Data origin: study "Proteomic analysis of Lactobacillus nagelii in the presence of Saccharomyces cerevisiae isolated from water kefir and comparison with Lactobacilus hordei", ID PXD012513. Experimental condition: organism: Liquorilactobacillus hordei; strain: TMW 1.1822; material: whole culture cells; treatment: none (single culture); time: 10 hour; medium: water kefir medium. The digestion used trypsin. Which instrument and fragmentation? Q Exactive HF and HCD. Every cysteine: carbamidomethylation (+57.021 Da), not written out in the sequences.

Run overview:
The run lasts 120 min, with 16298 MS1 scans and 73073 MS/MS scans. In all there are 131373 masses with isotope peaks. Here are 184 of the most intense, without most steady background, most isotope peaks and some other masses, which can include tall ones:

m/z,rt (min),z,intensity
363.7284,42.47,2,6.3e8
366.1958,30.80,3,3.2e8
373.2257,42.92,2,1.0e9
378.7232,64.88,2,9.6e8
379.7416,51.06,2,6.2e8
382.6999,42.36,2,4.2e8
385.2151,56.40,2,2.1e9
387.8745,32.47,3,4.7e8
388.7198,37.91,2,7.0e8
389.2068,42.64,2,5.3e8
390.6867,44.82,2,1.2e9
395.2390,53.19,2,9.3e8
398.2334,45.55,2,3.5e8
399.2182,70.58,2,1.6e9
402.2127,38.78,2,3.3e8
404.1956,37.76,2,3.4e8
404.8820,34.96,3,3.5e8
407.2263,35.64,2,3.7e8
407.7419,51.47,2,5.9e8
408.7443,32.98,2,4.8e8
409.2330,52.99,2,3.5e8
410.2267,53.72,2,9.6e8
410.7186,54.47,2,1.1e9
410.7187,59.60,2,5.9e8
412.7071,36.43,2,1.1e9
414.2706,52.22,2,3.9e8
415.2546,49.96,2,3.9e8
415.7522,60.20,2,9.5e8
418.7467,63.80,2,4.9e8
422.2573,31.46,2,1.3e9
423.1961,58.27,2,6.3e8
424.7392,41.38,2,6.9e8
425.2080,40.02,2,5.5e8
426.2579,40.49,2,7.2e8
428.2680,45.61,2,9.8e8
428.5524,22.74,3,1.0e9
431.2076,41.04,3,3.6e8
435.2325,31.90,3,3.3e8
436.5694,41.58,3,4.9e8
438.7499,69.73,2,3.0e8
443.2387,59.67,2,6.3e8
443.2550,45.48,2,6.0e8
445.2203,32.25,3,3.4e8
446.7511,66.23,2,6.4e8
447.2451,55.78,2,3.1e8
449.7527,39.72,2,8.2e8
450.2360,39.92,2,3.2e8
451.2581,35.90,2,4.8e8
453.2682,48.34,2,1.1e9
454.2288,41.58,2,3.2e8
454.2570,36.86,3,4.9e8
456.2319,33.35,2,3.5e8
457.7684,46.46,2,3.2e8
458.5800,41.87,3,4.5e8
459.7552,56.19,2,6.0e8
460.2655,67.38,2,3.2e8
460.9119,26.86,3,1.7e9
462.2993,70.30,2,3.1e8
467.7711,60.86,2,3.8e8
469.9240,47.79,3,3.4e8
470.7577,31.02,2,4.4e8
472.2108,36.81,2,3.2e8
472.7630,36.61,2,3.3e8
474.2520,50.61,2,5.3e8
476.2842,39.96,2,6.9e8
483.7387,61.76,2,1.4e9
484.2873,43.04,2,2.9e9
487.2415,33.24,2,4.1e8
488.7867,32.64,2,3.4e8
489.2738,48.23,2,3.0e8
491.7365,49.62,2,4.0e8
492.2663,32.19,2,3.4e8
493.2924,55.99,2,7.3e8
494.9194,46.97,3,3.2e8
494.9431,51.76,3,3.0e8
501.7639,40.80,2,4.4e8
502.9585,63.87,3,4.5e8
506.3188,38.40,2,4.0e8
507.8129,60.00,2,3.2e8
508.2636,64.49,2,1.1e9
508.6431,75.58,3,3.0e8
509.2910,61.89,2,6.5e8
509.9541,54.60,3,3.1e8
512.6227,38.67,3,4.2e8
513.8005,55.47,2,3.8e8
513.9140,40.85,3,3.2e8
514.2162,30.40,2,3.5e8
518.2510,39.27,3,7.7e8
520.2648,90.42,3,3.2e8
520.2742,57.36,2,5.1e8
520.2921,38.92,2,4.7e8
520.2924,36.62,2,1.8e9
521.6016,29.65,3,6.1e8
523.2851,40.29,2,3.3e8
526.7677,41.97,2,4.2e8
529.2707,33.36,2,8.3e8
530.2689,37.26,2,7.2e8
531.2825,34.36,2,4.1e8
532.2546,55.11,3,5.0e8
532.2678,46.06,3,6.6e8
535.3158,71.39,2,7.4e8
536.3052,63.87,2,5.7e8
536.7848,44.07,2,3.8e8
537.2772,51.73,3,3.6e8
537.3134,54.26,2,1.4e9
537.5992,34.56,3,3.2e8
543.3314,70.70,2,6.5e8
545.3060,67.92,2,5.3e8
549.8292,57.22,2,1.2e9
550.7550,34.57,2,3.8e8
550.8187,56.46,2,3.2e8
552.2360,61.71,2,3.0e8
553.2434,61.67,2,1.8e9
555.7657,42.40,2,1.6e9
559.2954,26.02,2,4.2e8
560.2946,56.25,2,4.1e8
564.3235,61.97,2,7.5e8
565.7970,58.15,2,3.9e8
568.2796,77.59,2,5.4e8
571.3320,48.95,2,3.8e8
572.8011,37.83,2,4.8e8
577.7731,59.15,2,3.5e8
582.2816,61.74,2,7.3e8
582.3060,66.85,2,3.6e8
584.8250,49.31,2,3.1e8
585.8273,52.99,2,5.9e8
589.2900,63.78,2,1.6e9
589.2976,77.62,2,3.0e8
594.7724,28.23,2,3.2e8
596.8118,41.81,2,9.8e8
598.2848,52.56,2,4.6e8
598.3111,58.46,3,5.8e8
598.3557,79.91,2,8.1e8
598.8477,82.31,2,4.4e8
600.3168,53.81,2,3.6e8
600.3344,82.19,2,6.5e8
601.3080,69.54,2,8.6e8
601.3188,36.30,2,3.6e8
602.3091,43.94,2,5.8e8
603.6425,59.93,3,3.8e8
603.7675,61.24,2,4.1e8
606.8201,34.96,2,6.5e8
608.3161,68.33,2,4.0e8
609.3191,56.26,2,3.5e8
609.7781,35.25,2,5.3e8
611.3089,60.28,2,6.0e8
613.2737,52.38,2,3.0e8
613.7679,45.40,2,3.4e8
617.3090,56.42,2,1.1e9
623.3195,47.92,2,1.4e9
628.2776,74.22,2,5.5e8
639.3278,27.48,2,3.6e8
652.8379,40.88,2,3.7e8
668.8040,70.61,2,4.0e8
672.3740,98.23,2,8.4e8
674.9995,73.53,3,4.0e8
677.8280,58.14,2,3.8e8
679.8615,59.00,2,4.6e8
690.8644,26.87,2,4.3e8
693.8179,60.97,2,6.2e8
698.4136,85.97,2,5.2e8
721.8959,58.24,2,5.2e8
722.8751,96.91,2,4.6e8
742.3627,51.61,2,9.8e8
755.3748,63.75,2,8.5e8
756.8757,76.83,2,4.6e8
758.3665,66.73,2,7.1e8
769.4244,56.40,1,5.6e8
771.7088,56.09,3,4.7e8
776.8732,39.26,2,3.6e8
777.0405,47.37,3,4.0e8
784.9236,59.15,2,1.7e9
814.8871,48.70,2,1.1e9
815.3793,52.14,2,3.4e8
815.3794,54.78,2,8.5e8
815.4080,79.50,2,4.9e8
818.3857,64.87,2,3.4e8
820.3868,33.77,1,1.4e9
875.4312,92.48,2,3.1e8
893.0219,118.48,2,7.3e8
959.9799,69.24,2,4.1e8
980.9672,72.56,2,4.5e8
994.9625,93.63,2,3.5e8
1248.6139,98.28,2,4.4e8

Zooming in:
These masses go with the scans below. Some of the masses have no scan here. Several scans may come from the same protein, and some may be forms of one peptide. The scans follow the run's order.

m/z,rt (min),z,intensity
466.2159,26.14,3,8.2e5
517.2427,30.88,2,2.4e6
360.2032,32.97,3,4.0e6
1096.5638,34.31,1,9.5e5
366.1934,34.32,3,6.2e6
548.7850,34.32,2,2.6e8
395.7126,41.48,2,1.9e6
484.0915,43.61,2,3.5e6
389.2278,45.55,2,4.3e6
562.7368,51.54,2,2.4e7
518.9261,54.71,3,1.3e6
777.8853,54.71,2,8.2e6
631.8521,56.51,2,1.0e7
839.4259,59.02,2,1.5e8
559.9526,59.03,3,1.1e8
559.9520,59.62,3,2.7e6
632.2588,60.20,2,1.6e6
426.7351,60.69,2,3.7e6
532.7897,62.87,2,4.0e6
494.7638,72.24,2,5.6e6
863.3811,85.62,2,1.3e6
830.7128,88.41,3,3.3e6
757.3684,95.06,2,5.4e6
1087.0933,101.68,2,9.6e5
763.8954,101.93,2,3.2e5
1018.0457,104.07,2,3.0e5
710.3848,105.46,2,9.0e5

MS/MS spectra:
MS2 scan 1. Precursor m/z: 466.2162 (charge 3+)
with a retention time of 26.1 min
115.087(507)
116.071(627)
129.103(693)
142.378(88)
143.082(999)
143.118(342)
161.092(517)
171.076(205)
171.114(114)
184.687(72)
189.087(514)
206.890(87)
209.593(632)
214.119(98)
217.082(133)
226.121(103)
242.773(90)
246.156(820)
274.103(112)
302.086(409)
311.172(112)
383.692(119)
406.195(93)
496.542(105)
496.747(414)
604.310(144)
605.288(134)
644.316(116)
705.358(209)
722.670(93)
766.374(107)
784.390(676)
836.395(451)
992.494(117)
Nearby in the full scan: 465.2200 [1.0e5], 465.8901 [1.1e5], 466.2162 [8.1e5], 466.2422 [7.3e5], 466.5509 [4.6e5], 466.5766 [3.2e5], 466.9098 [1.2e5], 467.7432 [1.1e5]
What each peak is: a2 = 161.09, b2-H2O = 171.08, b2 = 189.09, y2 = 246.16, internal-SEG = 274.10, y9²⁺ = 496.75, y5 = 604.31, y6 = 705.36, y7 = 836.40, y9 = 992.49
Candidate peptides:
- STSEGVMTDKDAR (almost certain)
From: Small ribosomal subunit protein uS8 (rpsH, A0A3S6QMB5, Liquorilactobacillus hordei)

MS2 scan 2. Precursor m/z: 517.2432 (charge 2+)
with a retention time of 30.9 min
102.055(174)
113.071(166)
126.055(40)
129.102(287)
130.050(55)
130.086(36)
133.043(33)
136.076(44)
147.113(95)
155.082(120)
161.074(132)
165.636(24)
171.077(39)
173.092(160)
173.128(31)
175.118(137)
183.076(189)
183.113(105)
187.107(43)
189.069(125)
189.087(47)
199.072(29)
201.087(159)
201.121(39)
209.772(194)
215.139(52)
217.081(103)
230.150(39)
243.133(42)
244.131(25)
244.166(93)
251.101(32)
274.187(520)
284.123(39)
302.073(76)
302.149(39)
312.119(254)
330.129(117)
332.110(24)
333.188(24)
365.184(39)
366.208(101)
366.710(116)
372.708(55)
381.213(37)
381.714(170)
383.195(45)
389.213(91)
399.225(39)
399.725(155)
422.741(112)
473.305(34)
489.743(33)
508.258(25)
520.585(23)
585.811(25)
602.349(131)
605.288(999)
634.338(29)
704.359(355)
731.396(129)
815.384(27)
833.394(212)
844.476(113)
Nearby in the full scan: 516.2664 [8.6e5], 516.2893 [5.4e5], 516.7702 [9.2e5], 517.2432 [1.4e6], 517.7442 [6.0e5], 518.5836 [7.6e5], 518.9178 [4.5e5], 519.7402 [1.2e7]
What each peak is: none
Candidate peptides: no confident match

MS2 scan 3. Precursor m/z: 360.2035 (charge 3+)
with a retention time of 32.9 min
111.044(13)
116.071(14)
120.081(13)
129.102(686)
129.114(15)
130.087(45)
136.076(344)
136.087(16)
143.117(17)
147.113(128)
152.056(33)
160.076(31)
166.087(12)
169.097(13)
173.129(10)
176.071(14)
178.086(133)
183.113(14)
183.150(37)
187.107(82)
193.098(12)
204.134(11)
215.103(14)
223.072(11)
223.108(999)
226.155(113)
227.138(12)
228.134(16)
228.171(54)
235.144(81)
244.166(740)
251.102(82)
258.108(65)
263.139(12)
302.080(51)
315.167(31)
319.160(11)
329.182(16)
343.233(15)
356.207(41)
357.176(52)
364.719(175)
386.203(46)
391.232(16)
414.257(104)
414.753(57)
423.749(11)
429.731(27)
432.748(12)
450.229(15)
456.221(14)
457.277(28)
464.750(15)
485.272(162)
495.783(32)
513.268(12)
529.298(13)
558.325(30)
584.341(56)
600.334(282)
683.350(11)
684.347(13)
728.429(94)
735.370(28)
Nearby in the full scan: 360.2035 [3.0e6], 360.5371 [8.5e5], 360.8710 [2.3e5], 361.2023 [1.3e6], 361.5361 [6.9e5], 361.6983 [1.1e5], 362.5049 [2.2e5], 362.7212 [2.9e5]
What each peak is: y1-H2O = 129.10, y1-NH3 = 130.09, immonium Y = 136.08, y1 = 147.11, a2 = 223.11, y2-H2O = 226.16, y2-NH3 = 227.14, internal-VK = 228.17, internal-YV-CO = 235.14, y2 = 244.17, b2 = 251.10, internal-ADA = 258.11, internal-YV = 263.14, internal-KAD = 315.17, y3 = 343.23, y7-NH3²⁺ = 356.21, internal-ADAV = 357.18, y7²⁺ = 364.72, internal-KADA = 386.20, internal-YVK = 391.23, y8²⁺ = 414.26, y9²⁺ = 495.78, y5 = 529.30, y6 = 600.33, y7 = 728.43, b7 = 735.37
Candidate peptides:
- SYVKADAVPK as its M+1 isotope (almost certain)
From: Small ribosomal subunit protein uS8 (rpsH, A0A3S6QMB5, Liquorilactobacillus hordei)

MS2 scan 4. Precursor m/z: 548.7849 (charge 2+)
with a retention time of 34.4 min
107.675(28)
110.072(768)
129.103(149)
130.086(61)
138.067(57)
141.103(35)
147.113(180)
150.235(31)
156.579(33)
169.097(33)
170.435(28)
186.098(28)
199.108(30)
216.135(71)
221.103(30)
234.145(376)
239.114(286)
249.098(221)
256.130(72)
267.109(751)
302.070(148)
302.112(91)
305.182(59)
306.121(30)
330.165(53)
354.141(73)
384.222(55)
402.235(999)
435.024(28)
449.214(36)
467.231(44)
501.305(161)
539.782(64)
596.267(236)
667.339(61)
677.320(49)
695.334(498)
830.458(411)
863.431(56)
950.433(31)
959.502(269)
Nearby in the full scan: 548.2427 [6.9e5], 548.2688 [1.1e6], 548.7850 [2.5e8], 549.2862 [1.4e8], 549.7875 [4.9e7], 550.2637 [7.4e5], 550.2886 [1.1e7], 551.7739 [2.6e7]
What each peak is: immonium H = 110.07, y1-H2O = 129.10, y1-NH3 = 130.09, internal-PA-CO = 141.10, y1 = 147.11, internal-PA = 169.10, y2-H2O = 216.14, y2 = 234.15, a2 = 239.11, b2-H2O = 249.10, internal-PAS = 256.13, b2 = 267.11, y3 = 305.18, internal-ESL = 330.17, b3 = 354.14, y4-H2O = 384.22, y4 = 402.24, b4-H2O = 449.21, y5 = 501.31, prec-H2O²⁺ = 539.78, b5 = 596.27, a6 = 667.34, b6-H2O = 677.32, b6 = 695.33, y8 = 830.46, b8 = 863.43, y9 = 959.50
Candidate peptides:
- HESLEVPASK (almost certain)
From: Small ribosomal subunit protein uS8 (rpsH, A0A3S6QMB5, Liquorilactobacillus hordei)

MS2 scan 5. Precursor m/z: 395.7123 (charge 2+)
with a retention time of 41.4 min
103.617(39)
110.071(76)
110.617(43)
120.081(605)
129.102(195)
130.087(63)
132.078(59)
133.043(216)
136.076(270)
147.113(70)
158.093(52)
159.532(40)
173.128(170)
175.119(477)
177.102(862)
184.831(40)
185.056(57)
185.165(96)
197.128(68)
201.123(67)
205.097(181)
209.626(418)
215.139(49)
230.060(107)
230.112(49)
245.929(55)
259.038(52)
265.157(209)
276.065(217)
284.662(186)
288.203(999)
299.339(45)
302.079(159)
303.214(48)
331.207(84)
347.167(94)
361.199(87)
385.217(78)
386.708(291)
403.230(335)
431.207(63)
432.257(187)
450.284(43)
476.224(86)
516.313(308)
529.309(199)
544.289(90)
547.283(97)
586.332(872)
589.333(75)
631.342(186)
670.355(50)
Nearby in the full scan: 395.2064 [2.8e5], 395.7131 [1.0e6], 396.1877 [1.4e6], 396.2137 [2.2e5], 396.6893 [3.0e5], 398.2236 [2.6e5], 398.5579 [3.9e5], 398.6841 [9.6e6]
What each peak is: immonium F = 120.08, y1-NH3 = 158.09, y1 = 175.12, a2 = 177.10, b2 = 205.10, y5²⁺ = 265.16, y6-H2O²⁺ = 284.66, y3 = 331.21, prec-H2O²⁺ = 386.71, y4 = 432.26, y5 = 529.31, y6 = 586.33
Candidate peptides:
- GFGPTGVR (almost certain)
From: 6-phospho-beta-glucosidase (BSQ49_09570, A0A3Q8CTB8, Liquorilactobacillus hordei)

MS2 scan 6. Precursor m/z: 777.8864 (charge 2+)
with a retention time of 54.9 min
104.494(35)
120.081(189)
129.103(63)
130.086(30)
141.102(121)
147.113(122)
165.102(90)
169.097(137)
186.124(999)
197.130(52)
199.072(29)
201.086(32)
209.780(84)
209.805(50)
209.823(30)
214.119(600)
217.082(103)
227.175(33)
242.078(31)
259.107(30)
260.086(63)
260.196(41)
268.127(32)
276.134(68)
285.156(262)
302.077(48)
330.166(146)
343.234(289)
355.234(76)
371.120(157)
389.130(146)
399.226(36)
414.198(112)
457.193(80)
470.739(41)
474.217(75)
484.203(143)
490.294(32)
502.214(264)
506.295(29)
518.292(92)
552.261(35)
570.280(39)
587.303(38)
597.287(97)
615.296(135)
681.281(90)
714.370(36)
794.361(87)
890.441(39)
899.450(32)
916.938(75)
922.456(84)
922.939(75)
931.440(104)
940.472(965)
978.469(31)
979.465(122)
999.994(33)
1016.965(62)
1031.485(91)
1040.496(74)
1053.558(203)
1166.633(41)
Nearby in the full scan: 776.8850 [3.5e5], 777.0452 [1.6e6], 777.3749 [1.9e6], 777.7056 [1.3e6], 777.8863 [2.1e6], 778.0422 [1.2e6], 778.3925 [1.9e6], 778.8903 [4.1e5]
What each peak is: y1-H2O = 129.10, y1-NH3 = 130.09, y1 = 147.11, b3-H2O = 242.08, b3 = 260.09, y2 = 260.20, internal-SEL = 330.17, b4-H2O = 371.12, b4 = 389.13, y8²⁺ = 470.74, a5 = 474.22, b5-H2O = 484.20, y4 = 490.29, b5 = 502.21, a6 = 587.30, b6-H2O = 597.29, b6 = 615.30, internal-PESHTE = 681.28, y6 = 714.37, y8-H2O = 922.46, y8 = 940.47, y9 = 1053.56, y10 = 1166.63
Candidate peptides:
- GDSELLPESHTEIK (almost certain)
From: Histidine phosphatase family protein (BSQ49_07400, A0A3S6QPT7, Liquorilactobacillus hordei)

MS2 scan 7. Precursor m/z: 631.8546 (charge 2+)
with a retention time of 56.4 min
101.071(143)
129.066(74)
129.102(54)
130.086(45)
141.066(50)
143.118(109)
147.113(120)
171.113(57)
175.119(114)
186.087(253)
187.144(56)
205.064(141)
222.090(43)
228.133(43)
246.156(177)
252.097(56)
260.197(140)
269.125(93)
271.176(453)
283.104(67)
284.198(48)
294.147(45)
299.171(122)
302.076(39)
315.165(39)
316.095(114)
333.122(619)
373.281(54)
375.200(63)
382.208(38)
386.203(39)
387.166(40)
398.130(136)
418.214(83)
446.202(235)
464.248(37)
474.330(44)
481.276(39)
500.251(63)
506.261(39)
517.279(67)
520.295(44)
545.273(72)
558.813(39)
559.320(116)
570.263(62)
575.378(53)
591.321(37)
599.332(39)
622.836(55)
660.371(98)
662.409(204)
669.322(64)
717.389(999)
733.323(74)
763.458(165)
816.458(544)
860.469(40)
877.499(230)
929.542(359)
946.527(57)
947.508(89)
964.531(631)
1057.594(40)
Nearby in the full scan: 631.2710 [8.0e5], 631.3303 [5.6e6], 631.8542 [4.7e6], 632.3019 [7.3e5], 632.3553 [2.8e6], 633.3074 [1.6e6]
What each peak is: a2 = 101.07, b2 = 129.07, y1-H2O = 129.10, y1-NH3 = 130.09, y1 = 147.11, b3 = 186.09, internal-GGL = 228.13, y2 = 260.20, a4 = 271.18, b4 = 299.17, internal-LSN = 315.17, y3 = 373.28, b5 = 386.20, y4 = 474.33, b6 = 500.25, y11-H2O²⁺ = 558.81, y5 = 575.38, y6 = 662.41, y7 = 763.46, y8-NH3 = 860.47, y8 = 877.50, y9-H2O = 946.53, y9-NH3 = 947.51, y9 = 964.53
Candidate peptides:
- AGGLSNTSTTILK (highly likely)
From: Histidine phosphatase family protein (BSQ49_07400, A0A3S6QPT7, Liquorilactobacillus hordei)
Likely also present: M[+15.9949]GQLVGTIAAER, 2+, precursor 631.33. Ions: y1 = 175.12, b2 = 205.06, b3 = 333.12, y3 = 375.20, b5 = 545.27, y5 = 559.32, y6 = 660.37, y7 = 717.39, y8 = 816.46, y9 = 929.54, y10 = 1057.59

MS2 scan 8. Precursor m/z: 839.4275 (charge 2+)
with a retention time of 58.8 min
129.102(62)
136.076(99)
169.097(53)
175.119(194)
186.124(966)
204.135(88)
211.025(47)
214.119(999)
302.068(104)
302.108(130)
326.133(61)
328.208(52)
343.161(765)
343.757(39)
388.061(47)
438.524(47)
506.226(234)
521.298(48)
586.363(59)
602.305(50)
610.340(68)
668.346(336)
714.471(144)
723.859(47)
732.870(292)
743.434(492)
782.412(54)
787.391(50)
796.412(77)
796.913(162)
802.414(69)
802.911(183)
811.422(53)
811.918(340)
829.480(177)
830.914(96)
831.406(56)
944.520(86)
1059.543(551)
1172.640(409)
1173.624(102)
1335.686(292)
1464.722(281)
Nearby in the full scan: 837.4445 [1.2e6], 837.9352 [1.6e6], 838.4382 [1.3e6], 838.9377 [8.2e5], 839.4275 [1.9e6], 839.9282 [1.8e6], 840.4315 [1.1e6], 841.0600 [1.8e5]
What each peak is: immonium Y = 136.08, y1 = 175.12, a2 = 186.12, b2 = 214.12, b3-NH3 = 326.13, b3 = 343.16, b4 = 506.23, y5 = 586.36, y11²⁺ = 668.35, y6 = 714.47, y12-H2O²⁺ = 723.86, y12²⁺ = 732.87, y13²⁺ = 782.41, y7 = 829.48, prec-NH3²⁺ = 830.91, y8 = 944.52, y9 = 1059.54, y10 = 1172.64, y11 = 1335.69, y12 = 1464.72
Candidate peptides:
- NVEYIDDDKQGIIR (almost certain)
From: Small ribosomal subunit protein uS8 (rpsH, A0A3S6QMB5, Liquorilactobacillus hordei)

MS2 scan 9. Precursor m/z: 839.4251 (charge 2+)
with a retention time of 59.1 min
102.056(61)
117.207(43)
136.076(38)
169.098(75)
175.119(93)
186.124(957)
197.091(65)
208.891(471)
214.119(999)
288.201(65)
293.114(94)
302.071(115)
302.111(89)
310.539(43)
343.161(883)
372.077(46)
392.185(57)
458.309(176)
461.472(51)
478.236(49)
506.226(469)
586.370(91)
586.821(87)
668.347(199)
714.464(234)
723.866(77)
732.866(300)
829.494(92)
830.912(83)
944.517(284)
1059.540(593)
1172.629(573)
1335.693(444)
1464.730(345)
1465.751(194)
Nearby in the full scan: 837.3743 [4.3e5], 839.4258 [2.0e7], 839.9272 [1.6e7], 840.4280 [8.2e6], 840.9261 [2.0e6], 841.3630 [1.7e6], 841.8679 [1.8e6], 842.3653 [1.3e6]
Same precursor as scan 8 and at about the same time. Shared peaks include that scan's y7, y8, y9, y10, y11, y11²⁺, y12 and y12²⁺.
What each peak is: immonium E = 102.06, immonium Y = 136.08, y1 = 175.12, a2 = 186.12, b2-NH3 = 197.09, b2 = 214.12, y2 = 288.20, internal-EY = 293.11, b3 = 343.16, internal-VEY = 392.19, y4 = 458.31, b4 = 506.23, y5 = 586.37, y10²⁺ = 586.82, y11²⁺ = 668.35, y6 = 714.46, y12-H2O²⁺ = 723.87, y12²⁺ = 732.87, y7 = 829.49, prec-NH3²⁺ = 830.91, y8 = 944.52, y9 = 1059.54, y10 = 1172.63, y11 = 1335.69, y12 = 1464.73
Candidate peptides:
- NVEYIDDDKQGIIR (almost certain)
From: Small ribosomal subunit protein uS8 (rpsH, A0A3S6QMB5, Liquorilactobacillus hordei)

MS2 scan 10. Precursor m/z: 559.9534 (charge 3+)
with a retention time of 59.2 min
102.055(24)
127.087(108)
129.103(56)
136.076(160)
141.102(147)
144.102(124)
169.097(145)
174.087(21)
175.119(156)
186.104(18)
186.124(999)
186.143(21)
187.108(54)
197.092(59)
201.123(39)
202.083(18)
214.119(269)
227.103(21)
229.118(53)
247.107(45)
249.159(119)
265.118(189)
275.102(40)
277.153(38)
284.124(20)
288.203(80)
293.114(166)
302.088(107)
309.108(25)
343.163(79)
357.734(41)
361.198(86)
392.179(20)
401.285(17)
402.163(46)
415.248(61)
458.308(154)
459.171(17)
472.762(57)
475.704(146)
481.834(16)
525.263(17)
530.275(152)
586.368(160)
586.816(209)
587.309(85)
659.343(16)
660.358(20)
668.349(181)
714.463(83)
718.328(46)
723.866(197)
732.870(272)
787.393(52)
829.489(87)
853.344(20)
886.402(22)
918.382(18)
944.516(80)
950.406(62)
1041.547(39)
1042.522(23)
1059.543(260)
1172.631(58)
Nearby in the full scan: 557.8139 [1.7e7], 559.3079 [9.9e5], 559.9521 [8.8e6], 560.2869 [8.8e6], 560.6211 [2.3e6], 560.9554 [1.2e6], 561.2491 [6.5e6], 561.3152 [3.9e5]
The same neutral mass as scan 8, at another charge and at about the same time. The peaks in common include that scan's y5, y6, y7, y8, y9, y10, y11²⁺ and y12²⁺.
What each peak is: immonium E = 102.06, immonium Y = 136.08, y1 = 175.12, a2 = 186.12, b2-NH3 = 197.09, internal-VE-CO = 201.12, b2 = 214.12, internal-VE = 229.12, internal-YI-CO = 249.16, internal-EY-CO = 265.12, internal-EY-H2O = 275.10, internal-YI = 277.15, y2 = 288.20, internal-EY = 293.11, b3 = 343.16, y6²⁺ = 357.73, internal-VEY = 392.18, y3 = 401.29, y7²⁺ = 415.25, y4 = 458.31, internal-IDDD = 459.17, y8²⁺ = 472.76, y9²⁺ = 530.28, y5 = 586.37, y10²⁺ = 586.82, y11-H2O²⁺ = 659.34, y11²⁺ = 668.35, y6 = 714.46, y12-H2O²⁺ = 723.87, y12²⁺ = 732.87, y7 = 829.49, y8 = 944.52, y9-NH3 = 1042.52, y9 = 1059.54, y10 = 1172.63
Candidate peptides:
- NVEYIDDDKQGIIR (almost certain)
From: Small ribosomal subunit protein uS8 (rpsH, A0A3S6QMB5, Liquorilactobacillus hordei)

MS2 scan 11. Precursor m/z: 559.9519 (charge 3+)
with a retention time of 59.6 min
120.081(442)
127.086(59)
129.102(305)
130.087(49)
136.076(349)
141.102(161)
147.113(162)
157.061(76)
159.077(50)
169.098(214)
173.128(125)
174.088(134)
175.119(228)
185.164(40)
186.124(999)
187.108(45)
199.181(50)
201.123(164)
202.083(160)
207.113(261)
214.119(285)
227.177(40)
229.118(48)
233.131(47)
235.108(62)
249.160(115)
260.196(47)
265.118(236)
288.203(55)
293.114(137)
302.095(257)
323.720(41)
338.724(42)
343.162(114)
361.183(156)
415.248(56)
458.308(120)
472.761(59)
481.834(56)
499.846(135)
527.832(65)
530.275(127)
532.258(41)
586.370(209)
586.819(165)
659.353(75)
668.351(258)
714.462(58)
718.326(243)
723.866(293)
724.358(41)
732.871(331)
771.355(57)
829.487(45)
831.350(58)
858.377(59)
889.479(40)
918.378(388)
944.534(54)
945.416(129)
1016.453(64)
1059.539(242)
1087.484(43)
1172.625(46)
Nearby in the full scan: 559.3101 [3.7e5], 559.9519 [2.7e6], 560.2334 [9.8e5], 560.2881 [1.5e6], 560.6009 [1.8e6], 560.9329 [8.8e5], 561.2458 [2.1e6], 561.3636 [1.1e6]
Same neutral mass as scan 9, in a different charge state and at about the same time. The peaks in common include that scan's y5, y6, y7, y9, y10, y10²⁺, y11²⁺ and y12²⁺.
What each peak is: immonium Y = 136.08, y1 = 175.12, a2 = 186.12, internal-II-CO = 199.18, internal-VE-CO = 201.12, b2 = 214.12, internal-II = 227.18, internal-VE = 229.12, internal-EY-CO = 265.12, y2 = 288.20, internal-EY = 293.11, b3 = 343.16, y7²⁺ = 415.25, y4 = 458.31, y8²⁺ = 472.76, y9²⁺ = 530.28, y5 = 586.37, y10²⁺ = 586.82, y11-H2O²⁺ = 659.35, y11²⁺ = 668.35, y6 = 714.46, y12-H2O²⁺ = 723.87, y12-NH3²⁺ = 724.36, y12²⁺ = 732.87, y7 = 829.49, b7-H2O = 831.35, y9 = 1059.54, y10 = 1172.63
Candidate peptides:
- NVEYIDDDKQGIIR (almost certain)
From: Small ribosomal subunit protein uS8 (rpsH, A0A3S6QMB5, Liquorilactobacillus hordei)

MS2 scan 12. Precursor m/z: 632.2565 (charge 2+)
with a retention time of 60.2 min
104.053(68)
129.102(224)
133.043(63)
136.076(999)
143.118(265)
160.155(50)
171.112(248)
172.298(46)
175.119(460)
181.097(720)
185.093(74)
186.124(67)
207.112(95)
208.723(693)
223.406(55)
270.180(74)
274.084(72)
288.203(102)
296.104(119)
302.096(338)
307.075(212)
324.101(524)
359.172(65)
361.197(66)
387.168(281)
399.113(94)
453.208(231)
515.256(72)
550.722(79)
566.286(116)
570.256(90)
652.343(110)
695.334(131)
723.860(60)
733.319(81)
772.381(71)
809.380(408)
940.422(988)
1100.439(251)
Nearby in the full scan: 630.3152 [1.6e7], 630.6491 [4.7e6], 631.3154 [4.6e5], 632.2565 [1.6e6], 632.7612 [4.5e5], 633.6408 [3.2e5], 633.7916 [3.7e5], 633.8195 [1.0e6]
What each peak is: immonium M = 104.05, immonium C(cam) = 133.04, immonium Y = 136.08, y1 = 175.12, a2 = 296.10, b2 = 324.10, y3 = 453.21, y8²⁺ = 550.72, y4 = 566.29, y5 = 695.33, y6 = 809.38, y7 = 940.42, y8 = 1100.44
Candidate peptides:
- YCMNEIYDR (highly likely)
From: 6-phospho-beta-glucosidase (BSQ49_09570, A0A3Q8CTB8, Liquorilactobacillus hordei)

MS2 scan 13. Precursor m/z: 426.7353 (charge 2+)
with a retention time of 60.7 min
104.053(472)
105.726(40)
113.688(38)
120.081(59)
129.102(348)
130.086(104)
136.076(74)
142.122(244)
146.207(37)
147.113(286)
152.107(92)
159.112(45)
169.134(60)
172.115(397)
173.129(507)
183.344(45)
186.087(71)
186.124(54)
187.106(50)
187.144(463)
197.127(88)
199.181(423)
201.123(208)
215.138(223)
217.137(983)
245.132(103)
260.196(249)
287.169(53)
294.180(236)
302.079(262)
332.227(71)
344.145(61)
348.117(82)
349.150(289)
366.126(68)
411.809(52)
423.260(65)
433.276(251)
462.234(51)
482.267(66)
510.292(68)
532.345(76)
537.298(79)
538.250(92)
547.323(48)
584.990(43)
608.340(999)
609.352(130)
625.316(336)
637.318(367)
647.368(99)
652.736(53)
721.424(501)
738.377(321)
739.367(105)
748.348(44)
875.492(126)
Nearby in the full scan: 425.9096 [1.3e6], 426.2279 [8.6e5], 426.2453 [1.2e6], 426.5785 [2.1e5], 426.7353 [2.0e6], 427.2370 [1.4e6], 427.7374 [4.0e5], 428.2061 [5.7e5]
What each peak is: immonium M = 104.05, y1-H2O = 129.10, y1-NH3 = 130.09, immonium Y = 136.08, y1 = 147.11, a2 = 217.14, b2 = 245.13, y2 = 260.20, internal-ANY = 349.15, y3 = 423.26, internal-LANY = 462.23, y4 = 537.30, y5 = 608.34, y6 = 721.42
Candidate peptides:
- MLANYLK (almost certain)
From: Histidine phosphatase family protein (BSQ49_07400, A0A3S6QPT7, Liquorilactobacillus hordei)
Likely also present: LTVSDLDVTGKK, 3+, precursor 425.91. Ions: b2 = 215.14, y3 = 332.23, y4 = 433.28, y5 = 532.35, y6 = 647.37

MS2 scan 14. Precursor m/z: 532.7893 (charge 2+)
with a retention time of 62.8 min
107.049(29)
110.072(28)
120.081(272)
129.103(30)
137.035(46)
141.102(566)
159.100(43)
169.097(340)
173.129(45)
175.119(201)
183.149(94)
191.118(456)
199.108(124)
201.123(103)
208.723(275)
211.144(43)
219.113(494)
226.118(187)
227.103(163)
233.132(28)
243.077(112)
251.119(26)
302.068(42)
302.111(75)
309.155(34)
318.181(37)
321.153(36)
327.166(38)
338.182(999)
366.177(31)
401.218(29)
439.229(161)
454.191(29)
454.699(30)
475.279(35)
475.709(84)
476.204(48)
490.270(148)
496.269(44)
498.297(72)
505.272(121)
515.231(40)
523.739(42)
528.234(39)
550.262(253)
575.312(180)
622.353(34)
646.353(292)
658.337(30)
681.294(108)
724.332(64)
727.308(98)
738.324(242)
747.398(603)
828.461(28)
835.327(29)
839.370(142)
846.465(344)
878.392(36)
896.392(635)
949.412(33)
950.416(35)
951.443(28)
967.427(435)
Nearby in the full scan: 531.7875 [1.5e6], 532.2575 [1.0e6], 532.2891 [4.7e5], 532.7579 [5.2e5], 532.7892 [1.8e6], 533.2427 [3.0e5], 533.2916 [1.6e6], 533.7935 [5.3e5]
What each peak is: immonium F = 120.08, y1 = 175.12, a2 = 191.12, b2 = 219.11, b3 = 318.18, b4-H2O = 401.22, b5 = 490.27, y5 = 575.31, y6 = 646.35, y7 = 747.40, y8-H2O = 828.46, y8 = 846.47
Candidate peptides:
- AFVTASELAR (almost certain)
From: Histidine phosphatase family protein (BSQ49_07400, A0A3S6QPT7, Liquorilactobacillus hordei)

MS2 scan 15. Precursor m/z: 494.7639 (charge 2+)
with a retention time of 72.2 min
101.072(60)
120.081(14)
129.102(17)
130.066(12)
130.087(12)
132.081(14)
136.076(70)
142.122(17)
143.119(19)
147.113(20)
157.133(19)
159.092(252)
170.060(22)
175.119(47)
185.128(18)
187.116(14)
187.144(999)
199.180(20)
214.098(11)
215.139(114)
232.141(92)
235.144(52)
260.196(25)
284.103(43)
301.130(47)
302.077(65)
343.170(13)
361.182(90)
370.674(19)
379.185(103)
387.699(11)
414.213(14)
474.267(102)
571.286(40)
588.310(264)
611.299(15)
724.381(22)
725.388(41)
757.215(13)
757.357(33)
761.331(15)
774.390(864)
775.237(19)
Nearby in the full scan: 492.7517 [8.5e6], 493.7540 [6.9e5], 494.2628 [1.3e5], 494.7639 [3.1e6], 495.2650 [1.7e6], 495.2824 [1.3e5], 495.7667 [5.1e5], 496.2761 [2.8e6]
What each peak is: immonium W = 159.09, y1 = 175.12, a2 = 187.14, b2 = 215.14, y2 = 232.14, internal-WN = 301.13, y3-H2O = 343.17, y3 = 361.18, y6-NH3²⁺ = 379.19, y6²⁺ = 387.70, internal-IWN = 414.21, y4 = 474.27, y5-NH3 = 571.29, y5 = 588.31, y6-NH3 = 757.36, y6 = 774.39
Candidate peptides:
- TIWNLEGR (almost certain)
From: Histidine phosphatase family protein (BSQ49_07400, A0A3S6QPT7, Liquorilactobacillus hordei)

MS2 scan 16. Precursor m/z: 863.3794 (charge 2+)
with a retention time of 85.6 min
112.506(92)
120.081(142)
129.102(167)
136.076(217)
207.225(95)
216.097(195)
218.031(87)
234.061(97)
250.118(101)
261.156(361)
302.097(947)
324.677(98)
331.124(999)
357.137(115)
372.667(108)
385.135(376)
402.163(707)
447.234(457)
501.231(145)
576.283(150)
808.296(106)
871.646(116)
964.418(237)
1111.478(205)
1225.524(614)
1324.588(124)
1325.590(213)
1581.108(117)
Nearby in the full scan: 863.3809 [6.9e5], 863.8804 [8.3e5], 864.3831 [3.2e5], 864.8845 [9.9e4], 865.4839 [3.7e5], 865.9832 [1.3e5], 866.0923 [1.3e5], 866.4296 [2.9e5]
What each peak is: immonium F = 120.08, y1-H2O = 129.10, b2 = 216.10, y2 = 261.16, b3 = 331.12, b4-NH3 = 385.14, b4 = 402.16, y3 = 447.23, b5 = 501.23, y4 = 576.28, y7 = 964.42, y8 = 1111.48, y9 = 1225.52, y10 = 1324.59
Candidate peptides:
- TNDAVNFDCLEWNK (almost certain)
From: Histidine phosphatase family protein (BSQ49_07400, A0A3S6QPT7, Liquorilactobacillus hordei)

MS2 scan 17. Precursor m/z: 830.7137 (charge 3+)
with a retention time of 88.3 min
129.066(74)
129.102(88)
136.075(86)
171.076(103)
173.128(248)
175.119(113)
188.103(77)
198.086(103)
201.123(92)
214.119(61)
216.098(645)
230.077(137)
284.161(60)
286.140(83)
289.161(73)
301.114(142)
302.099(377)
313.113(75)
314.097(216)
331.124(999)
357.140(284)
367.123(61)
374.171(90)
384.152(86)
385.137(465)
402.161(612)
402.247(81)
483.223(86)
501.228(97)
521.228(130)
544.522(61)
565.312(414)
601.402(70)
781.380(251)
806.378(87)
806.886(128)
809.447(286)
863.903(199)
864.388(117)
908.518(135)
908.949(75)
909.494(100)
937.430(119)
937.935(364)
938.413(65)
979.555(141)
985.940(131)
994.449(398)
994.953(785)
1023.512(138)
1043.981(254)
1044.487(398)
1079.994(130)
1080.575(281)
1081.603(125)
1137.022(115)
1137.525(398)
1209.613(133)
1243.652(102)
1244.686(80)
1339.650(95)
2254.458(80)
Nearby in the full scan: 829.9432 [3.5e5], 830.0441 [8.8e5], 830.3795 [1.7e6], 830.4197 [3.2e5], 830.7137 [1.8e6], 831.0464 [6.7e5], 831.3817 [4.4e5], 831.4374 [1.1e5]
What each peak is: immonium Y = 136.08, y1 = 175.12, a2 = 188.10, b2-H2O = 198.09, internal-VN = 214.12, b2 = 216.10, internal-ND = 230.08, internal-DAV = 286.14, y2 = 289.16, internal-NDA = 301.11, b3-H2O = 313.11, b3-NH3 = 314.10, b3 = 331.12, b4-H2O = 384.15, b4-NH3 = 385.14, b4 = 402.16, y3 = 402.25, b5-H2O = 483.22, b5 = 501.23, y4 = 565.31, y6 = 781.38, y12²⁺ = 806.38, y12²⁺+i = 806.89, y13²⁺ = 863.90, y7 = 909.49, y14²⁺ = 937.43, y14²⁺+i = 937.94, y15-NH3²⁺ = 985.94, y15²⁺ = 994.45, y15²⁺+i = 994.95, y8 = 1023.51, y16²⁺ = 1043.98, y16²⁺+i = 1044.49, y18²⁺ = 1137.02, y18²⁺+i = 1137.53, y9 = 1209.61
Candidate peptides:
- TNDAVNFDCLEWNKTDYLNR as its M+2 isotope (highly likely)
From: Histidine phosphatase family protein (BSQ49_07400, A0A3S6QPT7, Liquorilactobacillus hordei)

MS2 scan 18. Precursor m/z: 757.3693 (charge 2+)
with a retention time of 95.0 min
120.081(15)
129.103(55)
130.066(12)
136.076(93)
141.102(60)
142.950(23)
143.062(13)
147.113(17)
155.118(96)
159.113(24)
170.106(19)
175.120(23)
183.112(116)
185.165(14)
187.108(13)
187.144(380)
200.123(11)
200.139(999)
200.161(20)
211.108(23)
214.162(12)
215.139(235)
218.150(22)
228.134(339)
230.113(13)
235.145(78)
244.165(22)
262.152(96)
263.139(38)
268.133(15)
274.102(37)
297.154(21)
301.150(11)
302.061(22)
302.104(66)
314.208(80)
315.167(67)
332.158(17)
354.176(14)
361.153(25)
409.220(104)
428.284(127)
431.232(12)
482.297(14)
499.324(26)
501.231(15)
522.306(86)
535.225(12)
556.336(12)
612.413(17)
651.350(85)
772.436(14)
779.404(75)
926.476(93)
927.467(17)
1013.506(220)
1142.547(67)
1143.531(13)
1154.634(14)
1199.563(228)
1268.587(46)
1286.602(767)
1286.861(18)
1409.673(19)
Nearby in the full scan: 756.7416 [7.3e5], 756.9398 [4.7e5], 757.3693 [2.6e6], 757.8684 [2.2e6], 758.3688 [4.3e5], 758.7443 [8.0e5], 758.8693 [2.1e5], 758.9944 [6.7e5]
What each peak is: immonium F = 120.08, y1 = 175.12, a2 = 200.14, b2-NH3 = 211.11, b2 = 228.13, y2 = 262.15, internal-SGE = 274.10, b3-H2O = 297.15, b3 = 315.17, b4-H2O = 354.18, y3 = 409.22, b5 = 501.23, y4 = 522.31, y5 = 651.35, y6 = 779.40, y7 = 926.48, y8 = 1013.51, y9 = 1142.55, y10 = 1199.56, y11-H2O = 1268.59, y11 = 1286.60
Candidate peptides:
- NISGESFQELFSR (almost certain)
From: Histidine phosphatase family protein (BSQ49_07400, A0A3S6QPT7, Liquorilactobacillus hordei)

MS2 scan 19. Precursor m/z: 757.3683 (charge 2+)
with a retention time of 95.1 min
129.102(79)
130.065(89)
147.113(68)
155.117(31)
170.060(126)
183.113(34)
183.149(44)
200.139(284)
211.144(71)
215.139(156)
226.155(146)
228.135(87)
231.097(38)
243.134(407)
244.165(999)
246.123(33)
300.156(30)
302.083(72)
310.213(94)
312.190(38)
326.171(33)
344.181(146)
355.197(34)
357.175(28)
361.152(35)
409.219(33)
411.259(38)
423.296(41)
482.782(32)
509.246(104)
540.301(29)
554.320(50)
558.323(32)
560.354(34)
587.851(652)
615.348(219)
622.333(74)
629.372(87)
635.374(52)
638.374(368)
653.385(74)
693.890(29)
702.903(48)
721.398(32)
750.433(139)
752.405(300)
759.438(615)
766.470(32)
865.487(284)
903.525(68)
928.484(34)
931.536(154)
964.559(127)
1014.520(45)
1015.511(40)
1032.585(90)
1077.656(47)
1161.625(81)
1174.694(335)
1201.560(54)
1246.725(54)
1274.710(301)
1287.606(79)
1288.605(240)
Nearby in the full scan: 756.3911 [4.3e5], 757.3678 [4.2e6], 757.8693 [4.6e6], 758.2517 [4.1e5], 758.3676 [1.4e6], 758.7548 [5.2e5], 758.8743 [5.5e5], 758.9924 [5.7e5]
What each peak is: a2 = 200.14, b2 = 228.14, y3 = 409.22
Candidate peptides:
- NISGESFQELFSR (about even)
From: Histidine phosphatase family protein (BSQ49_07400, A0A3S6QPT7, Liquorilactobacillus hordei), if the peptide is right

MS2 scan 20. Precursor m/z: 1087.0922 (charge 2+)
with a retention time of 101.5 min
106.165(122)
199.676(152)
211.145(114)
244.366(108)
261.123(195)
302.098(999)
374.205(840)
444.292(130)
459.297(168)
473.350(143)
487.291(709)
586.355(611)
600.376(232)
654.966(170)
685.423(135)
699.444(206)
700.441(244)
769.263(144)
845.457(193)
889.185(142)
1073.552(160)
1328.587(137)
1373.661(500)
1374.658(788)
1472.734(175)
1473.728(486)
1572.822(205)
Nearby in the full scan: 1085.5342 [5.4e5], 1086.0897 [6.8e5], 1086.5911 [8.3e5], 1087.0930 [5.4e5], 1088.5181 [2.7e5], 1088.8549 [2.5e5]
What each peak is: none
Candidate peptides: unknown
Part of the spectrum fits: IPYILVVGDQEVASNEVAVR, 2+, precursor 1086.09. Ions: b2 = 211.15, b3 = 374.21, y4 = 444.29, b4 = 487.29, b5 = 600.38, b6 = 699.44, y10 = 1073.55, y13 = 1373.66, y14 = 1472.73

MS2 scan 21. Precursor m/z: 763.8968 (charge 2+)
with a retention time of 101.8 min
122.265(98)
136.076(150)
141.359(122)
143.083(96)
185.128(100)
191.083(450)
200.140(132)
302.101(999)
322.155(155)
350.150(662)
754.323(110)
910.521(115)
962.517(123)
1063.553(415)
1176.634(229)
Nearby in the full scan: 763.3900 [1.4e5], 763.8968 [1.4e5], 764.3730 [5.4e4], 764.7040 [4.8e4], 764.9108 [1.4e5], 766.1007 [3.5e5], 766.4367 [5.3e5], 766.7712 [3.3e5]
What each peak is: immonium Y = 136.08, a2 = 322.16, b2 = 350.15, y8 = 962.52, y9 = 1063.55, y10 = 1176.63
Candidate peptides:
- YWLTFNEINAVR as its M+1 isotope (highly likely)
From: 6-phospho-beta-glucosidase (BSQ49_09570, A0A3Q8CTB8, Liquorilactobacillus hordei)

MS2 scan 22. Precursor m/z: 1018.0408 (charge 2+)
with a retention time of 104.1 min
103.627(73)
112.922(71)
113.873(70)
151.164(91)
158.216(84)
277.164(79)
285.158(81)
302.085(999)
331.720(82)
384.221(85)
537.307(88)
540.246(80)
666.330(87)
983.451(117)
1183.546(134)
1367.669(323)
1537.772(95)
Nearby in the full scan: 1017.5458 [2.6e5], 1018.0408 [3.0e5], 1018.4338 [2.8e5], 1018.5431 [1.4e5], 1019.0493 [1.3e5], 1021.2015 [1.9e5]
What each peak is: b4 = 384.22, b6-NH3 = 537.31, y11 = 1183.55, y13 = 1367.67, y15 = 1537.77
Candidate peptides:
- VLNGLGIAILSTSEGVM[+15.9949]TDK as its M+1 isotope (highly likely)
From: Small ribosomal subunit protein uS8 (rpsH, A0A3S6QMB5, Liquorilactobacillus hordei)

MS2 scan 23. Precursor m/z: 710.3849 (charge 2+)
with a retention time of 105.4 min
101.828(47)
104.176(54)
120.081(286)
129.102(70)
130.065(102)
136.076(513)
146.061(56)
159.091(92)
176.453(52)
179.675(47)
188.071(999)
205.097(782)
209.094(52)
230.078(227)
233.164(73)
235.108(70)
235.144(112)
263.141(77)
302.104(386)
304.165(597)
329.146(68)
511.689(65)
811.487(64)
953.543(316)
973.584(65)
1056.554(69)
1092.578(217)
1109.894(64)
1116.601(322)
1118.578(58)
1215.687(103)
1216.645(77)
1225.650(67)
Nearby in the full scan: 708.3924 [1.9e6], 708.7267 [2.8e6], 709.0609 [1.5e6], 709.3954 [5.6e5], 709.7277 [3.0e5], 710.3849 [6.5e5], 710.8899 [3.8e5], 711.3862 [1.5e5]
What each peak is: immonium Y = 136.08, immonium W = 159.09, y1 = 205.10, internal-AY = 235.11, internal-YV-CO = 235.14, internal-YV = 263.14, y2 = 304.17, b10 = 953.54, b11 = 1116.60, b12 = 1215.69
Candidate peptides:
- AKNIGGEVLAYVW (more likely than not)
From: Small ribosomal subunit protein uS8 (rpsH, A0A3S6QMB5, Liquorilactobacillus hordei), if the peptide is right

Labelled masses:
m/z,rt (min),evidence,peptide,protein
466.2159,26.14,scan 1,STSEGVMTDKDAR,rpsH
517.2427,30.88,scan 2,not assigned,-
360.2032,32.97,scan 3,SYVKADAVPK as its M+1 isotope,rpsH
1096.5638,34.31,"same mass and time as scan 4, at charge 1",HESLEVPASK,rpsH
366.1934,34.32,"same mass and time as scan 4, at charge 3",HESLEVPASK,rpsH
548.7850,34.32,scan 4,HESLEVPASK,rpsH
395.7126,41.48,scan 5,GFGPTGVR,6-phospho-beta-glucosidase (A0A3Q8CTB8)
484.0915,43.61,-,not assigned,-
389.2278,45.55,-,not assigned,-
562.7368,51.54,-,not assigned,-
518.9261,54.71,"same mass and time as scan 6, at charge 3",GDSELLPESHTEIK,Histidine phosphatase family protein (A0A3S6QPT7)
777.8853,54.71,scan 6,GDSELLPESHTEIK,Histidine phosphatase family protein (A0A3S6QPT7)
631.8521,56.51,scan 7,AGGLSNTSTTILK,Histidine phosphatase family protein (A0A3S6QPT7)
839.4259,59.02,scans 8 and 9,NVEYIDDDKQGIIR,rpsH
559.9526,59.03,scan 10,NVEYIDDDKQGIIR,rpsH
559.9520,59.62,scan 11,NVEYIDDDKQGIIR,rpsH
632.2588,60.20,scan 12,YCMNEIYDR,6-phospho-beta-glucosidase (A0A3Q8CTB8)
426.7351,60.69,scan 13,MLANYLK,Histidine phosphatase family protein (A0A3S6QPT7)
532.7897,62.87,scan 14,AFVTASELAR,Histidine phosphatase family protein (A0A3S6QPT7)
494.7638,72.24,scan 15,TIWNLEGR,Histidine phosphatase family protein (A0A3S6QPT7)
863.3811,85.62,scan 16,TNDAVNFDCLEWNK,Histidine phosphatase family protein (A0A3S6QPT7)
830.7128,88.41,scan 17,TNDAVNFDCLEWNKTDYLNR as its M+2 isotope,Histidine phosphatase family protein (A0A3S6QPT7)
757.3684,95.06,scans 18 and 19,NISGESFQELFSR,Histidine phosphatase family protein (A0A3S6QPT7)
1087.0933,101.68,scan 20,not assigned,-
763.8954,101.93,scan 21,YWLTFNEINAVR as its M+1 isotope,6-phospho-beta-glucosidase (A0A3Q8CTB8)
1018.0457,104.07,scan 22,VLNGLGIAILSTSEGVM[+15.9949]TDK as its M+1 isotope,rpsH
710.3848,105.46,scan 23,AKNIGGEVLAYVW (uncertain),"rpsH, if the peptide is right"

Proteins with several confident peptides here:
- Scans 1, 3, 4, 8, 9, 10, 11 and 22: 5 peptides of Small ribosomal subunit protein uS8 (rpsH, A0A3S6QMB5, Liquorilactobacillus hordei). These scans cover residues 22-31, 48-61 and 87-119 of its 132 residues. Scan 23 may belong here too.
- Scans 5, 12 and 21: 3 peptides of 6-phospho-beta-glucosidase (BSQ49_09570, A0A3Q8CTB8, Liquorilactobacillus hordei). These scans cover residues 200-219 and 371-379 of its 492 residues.
- Scans 6, 7, 13, 14, 15, 16, 17 and 18: 8 peptides of Histidine phosphatase family protein (BSQ49_07400, A0A3S6QPT7, Liquorilactobacillus hordei). These scans cover residues 12-19, 25-45, 60-69, 121-133 and 177-209 of its 217 residues. Scan 19 may belong here too.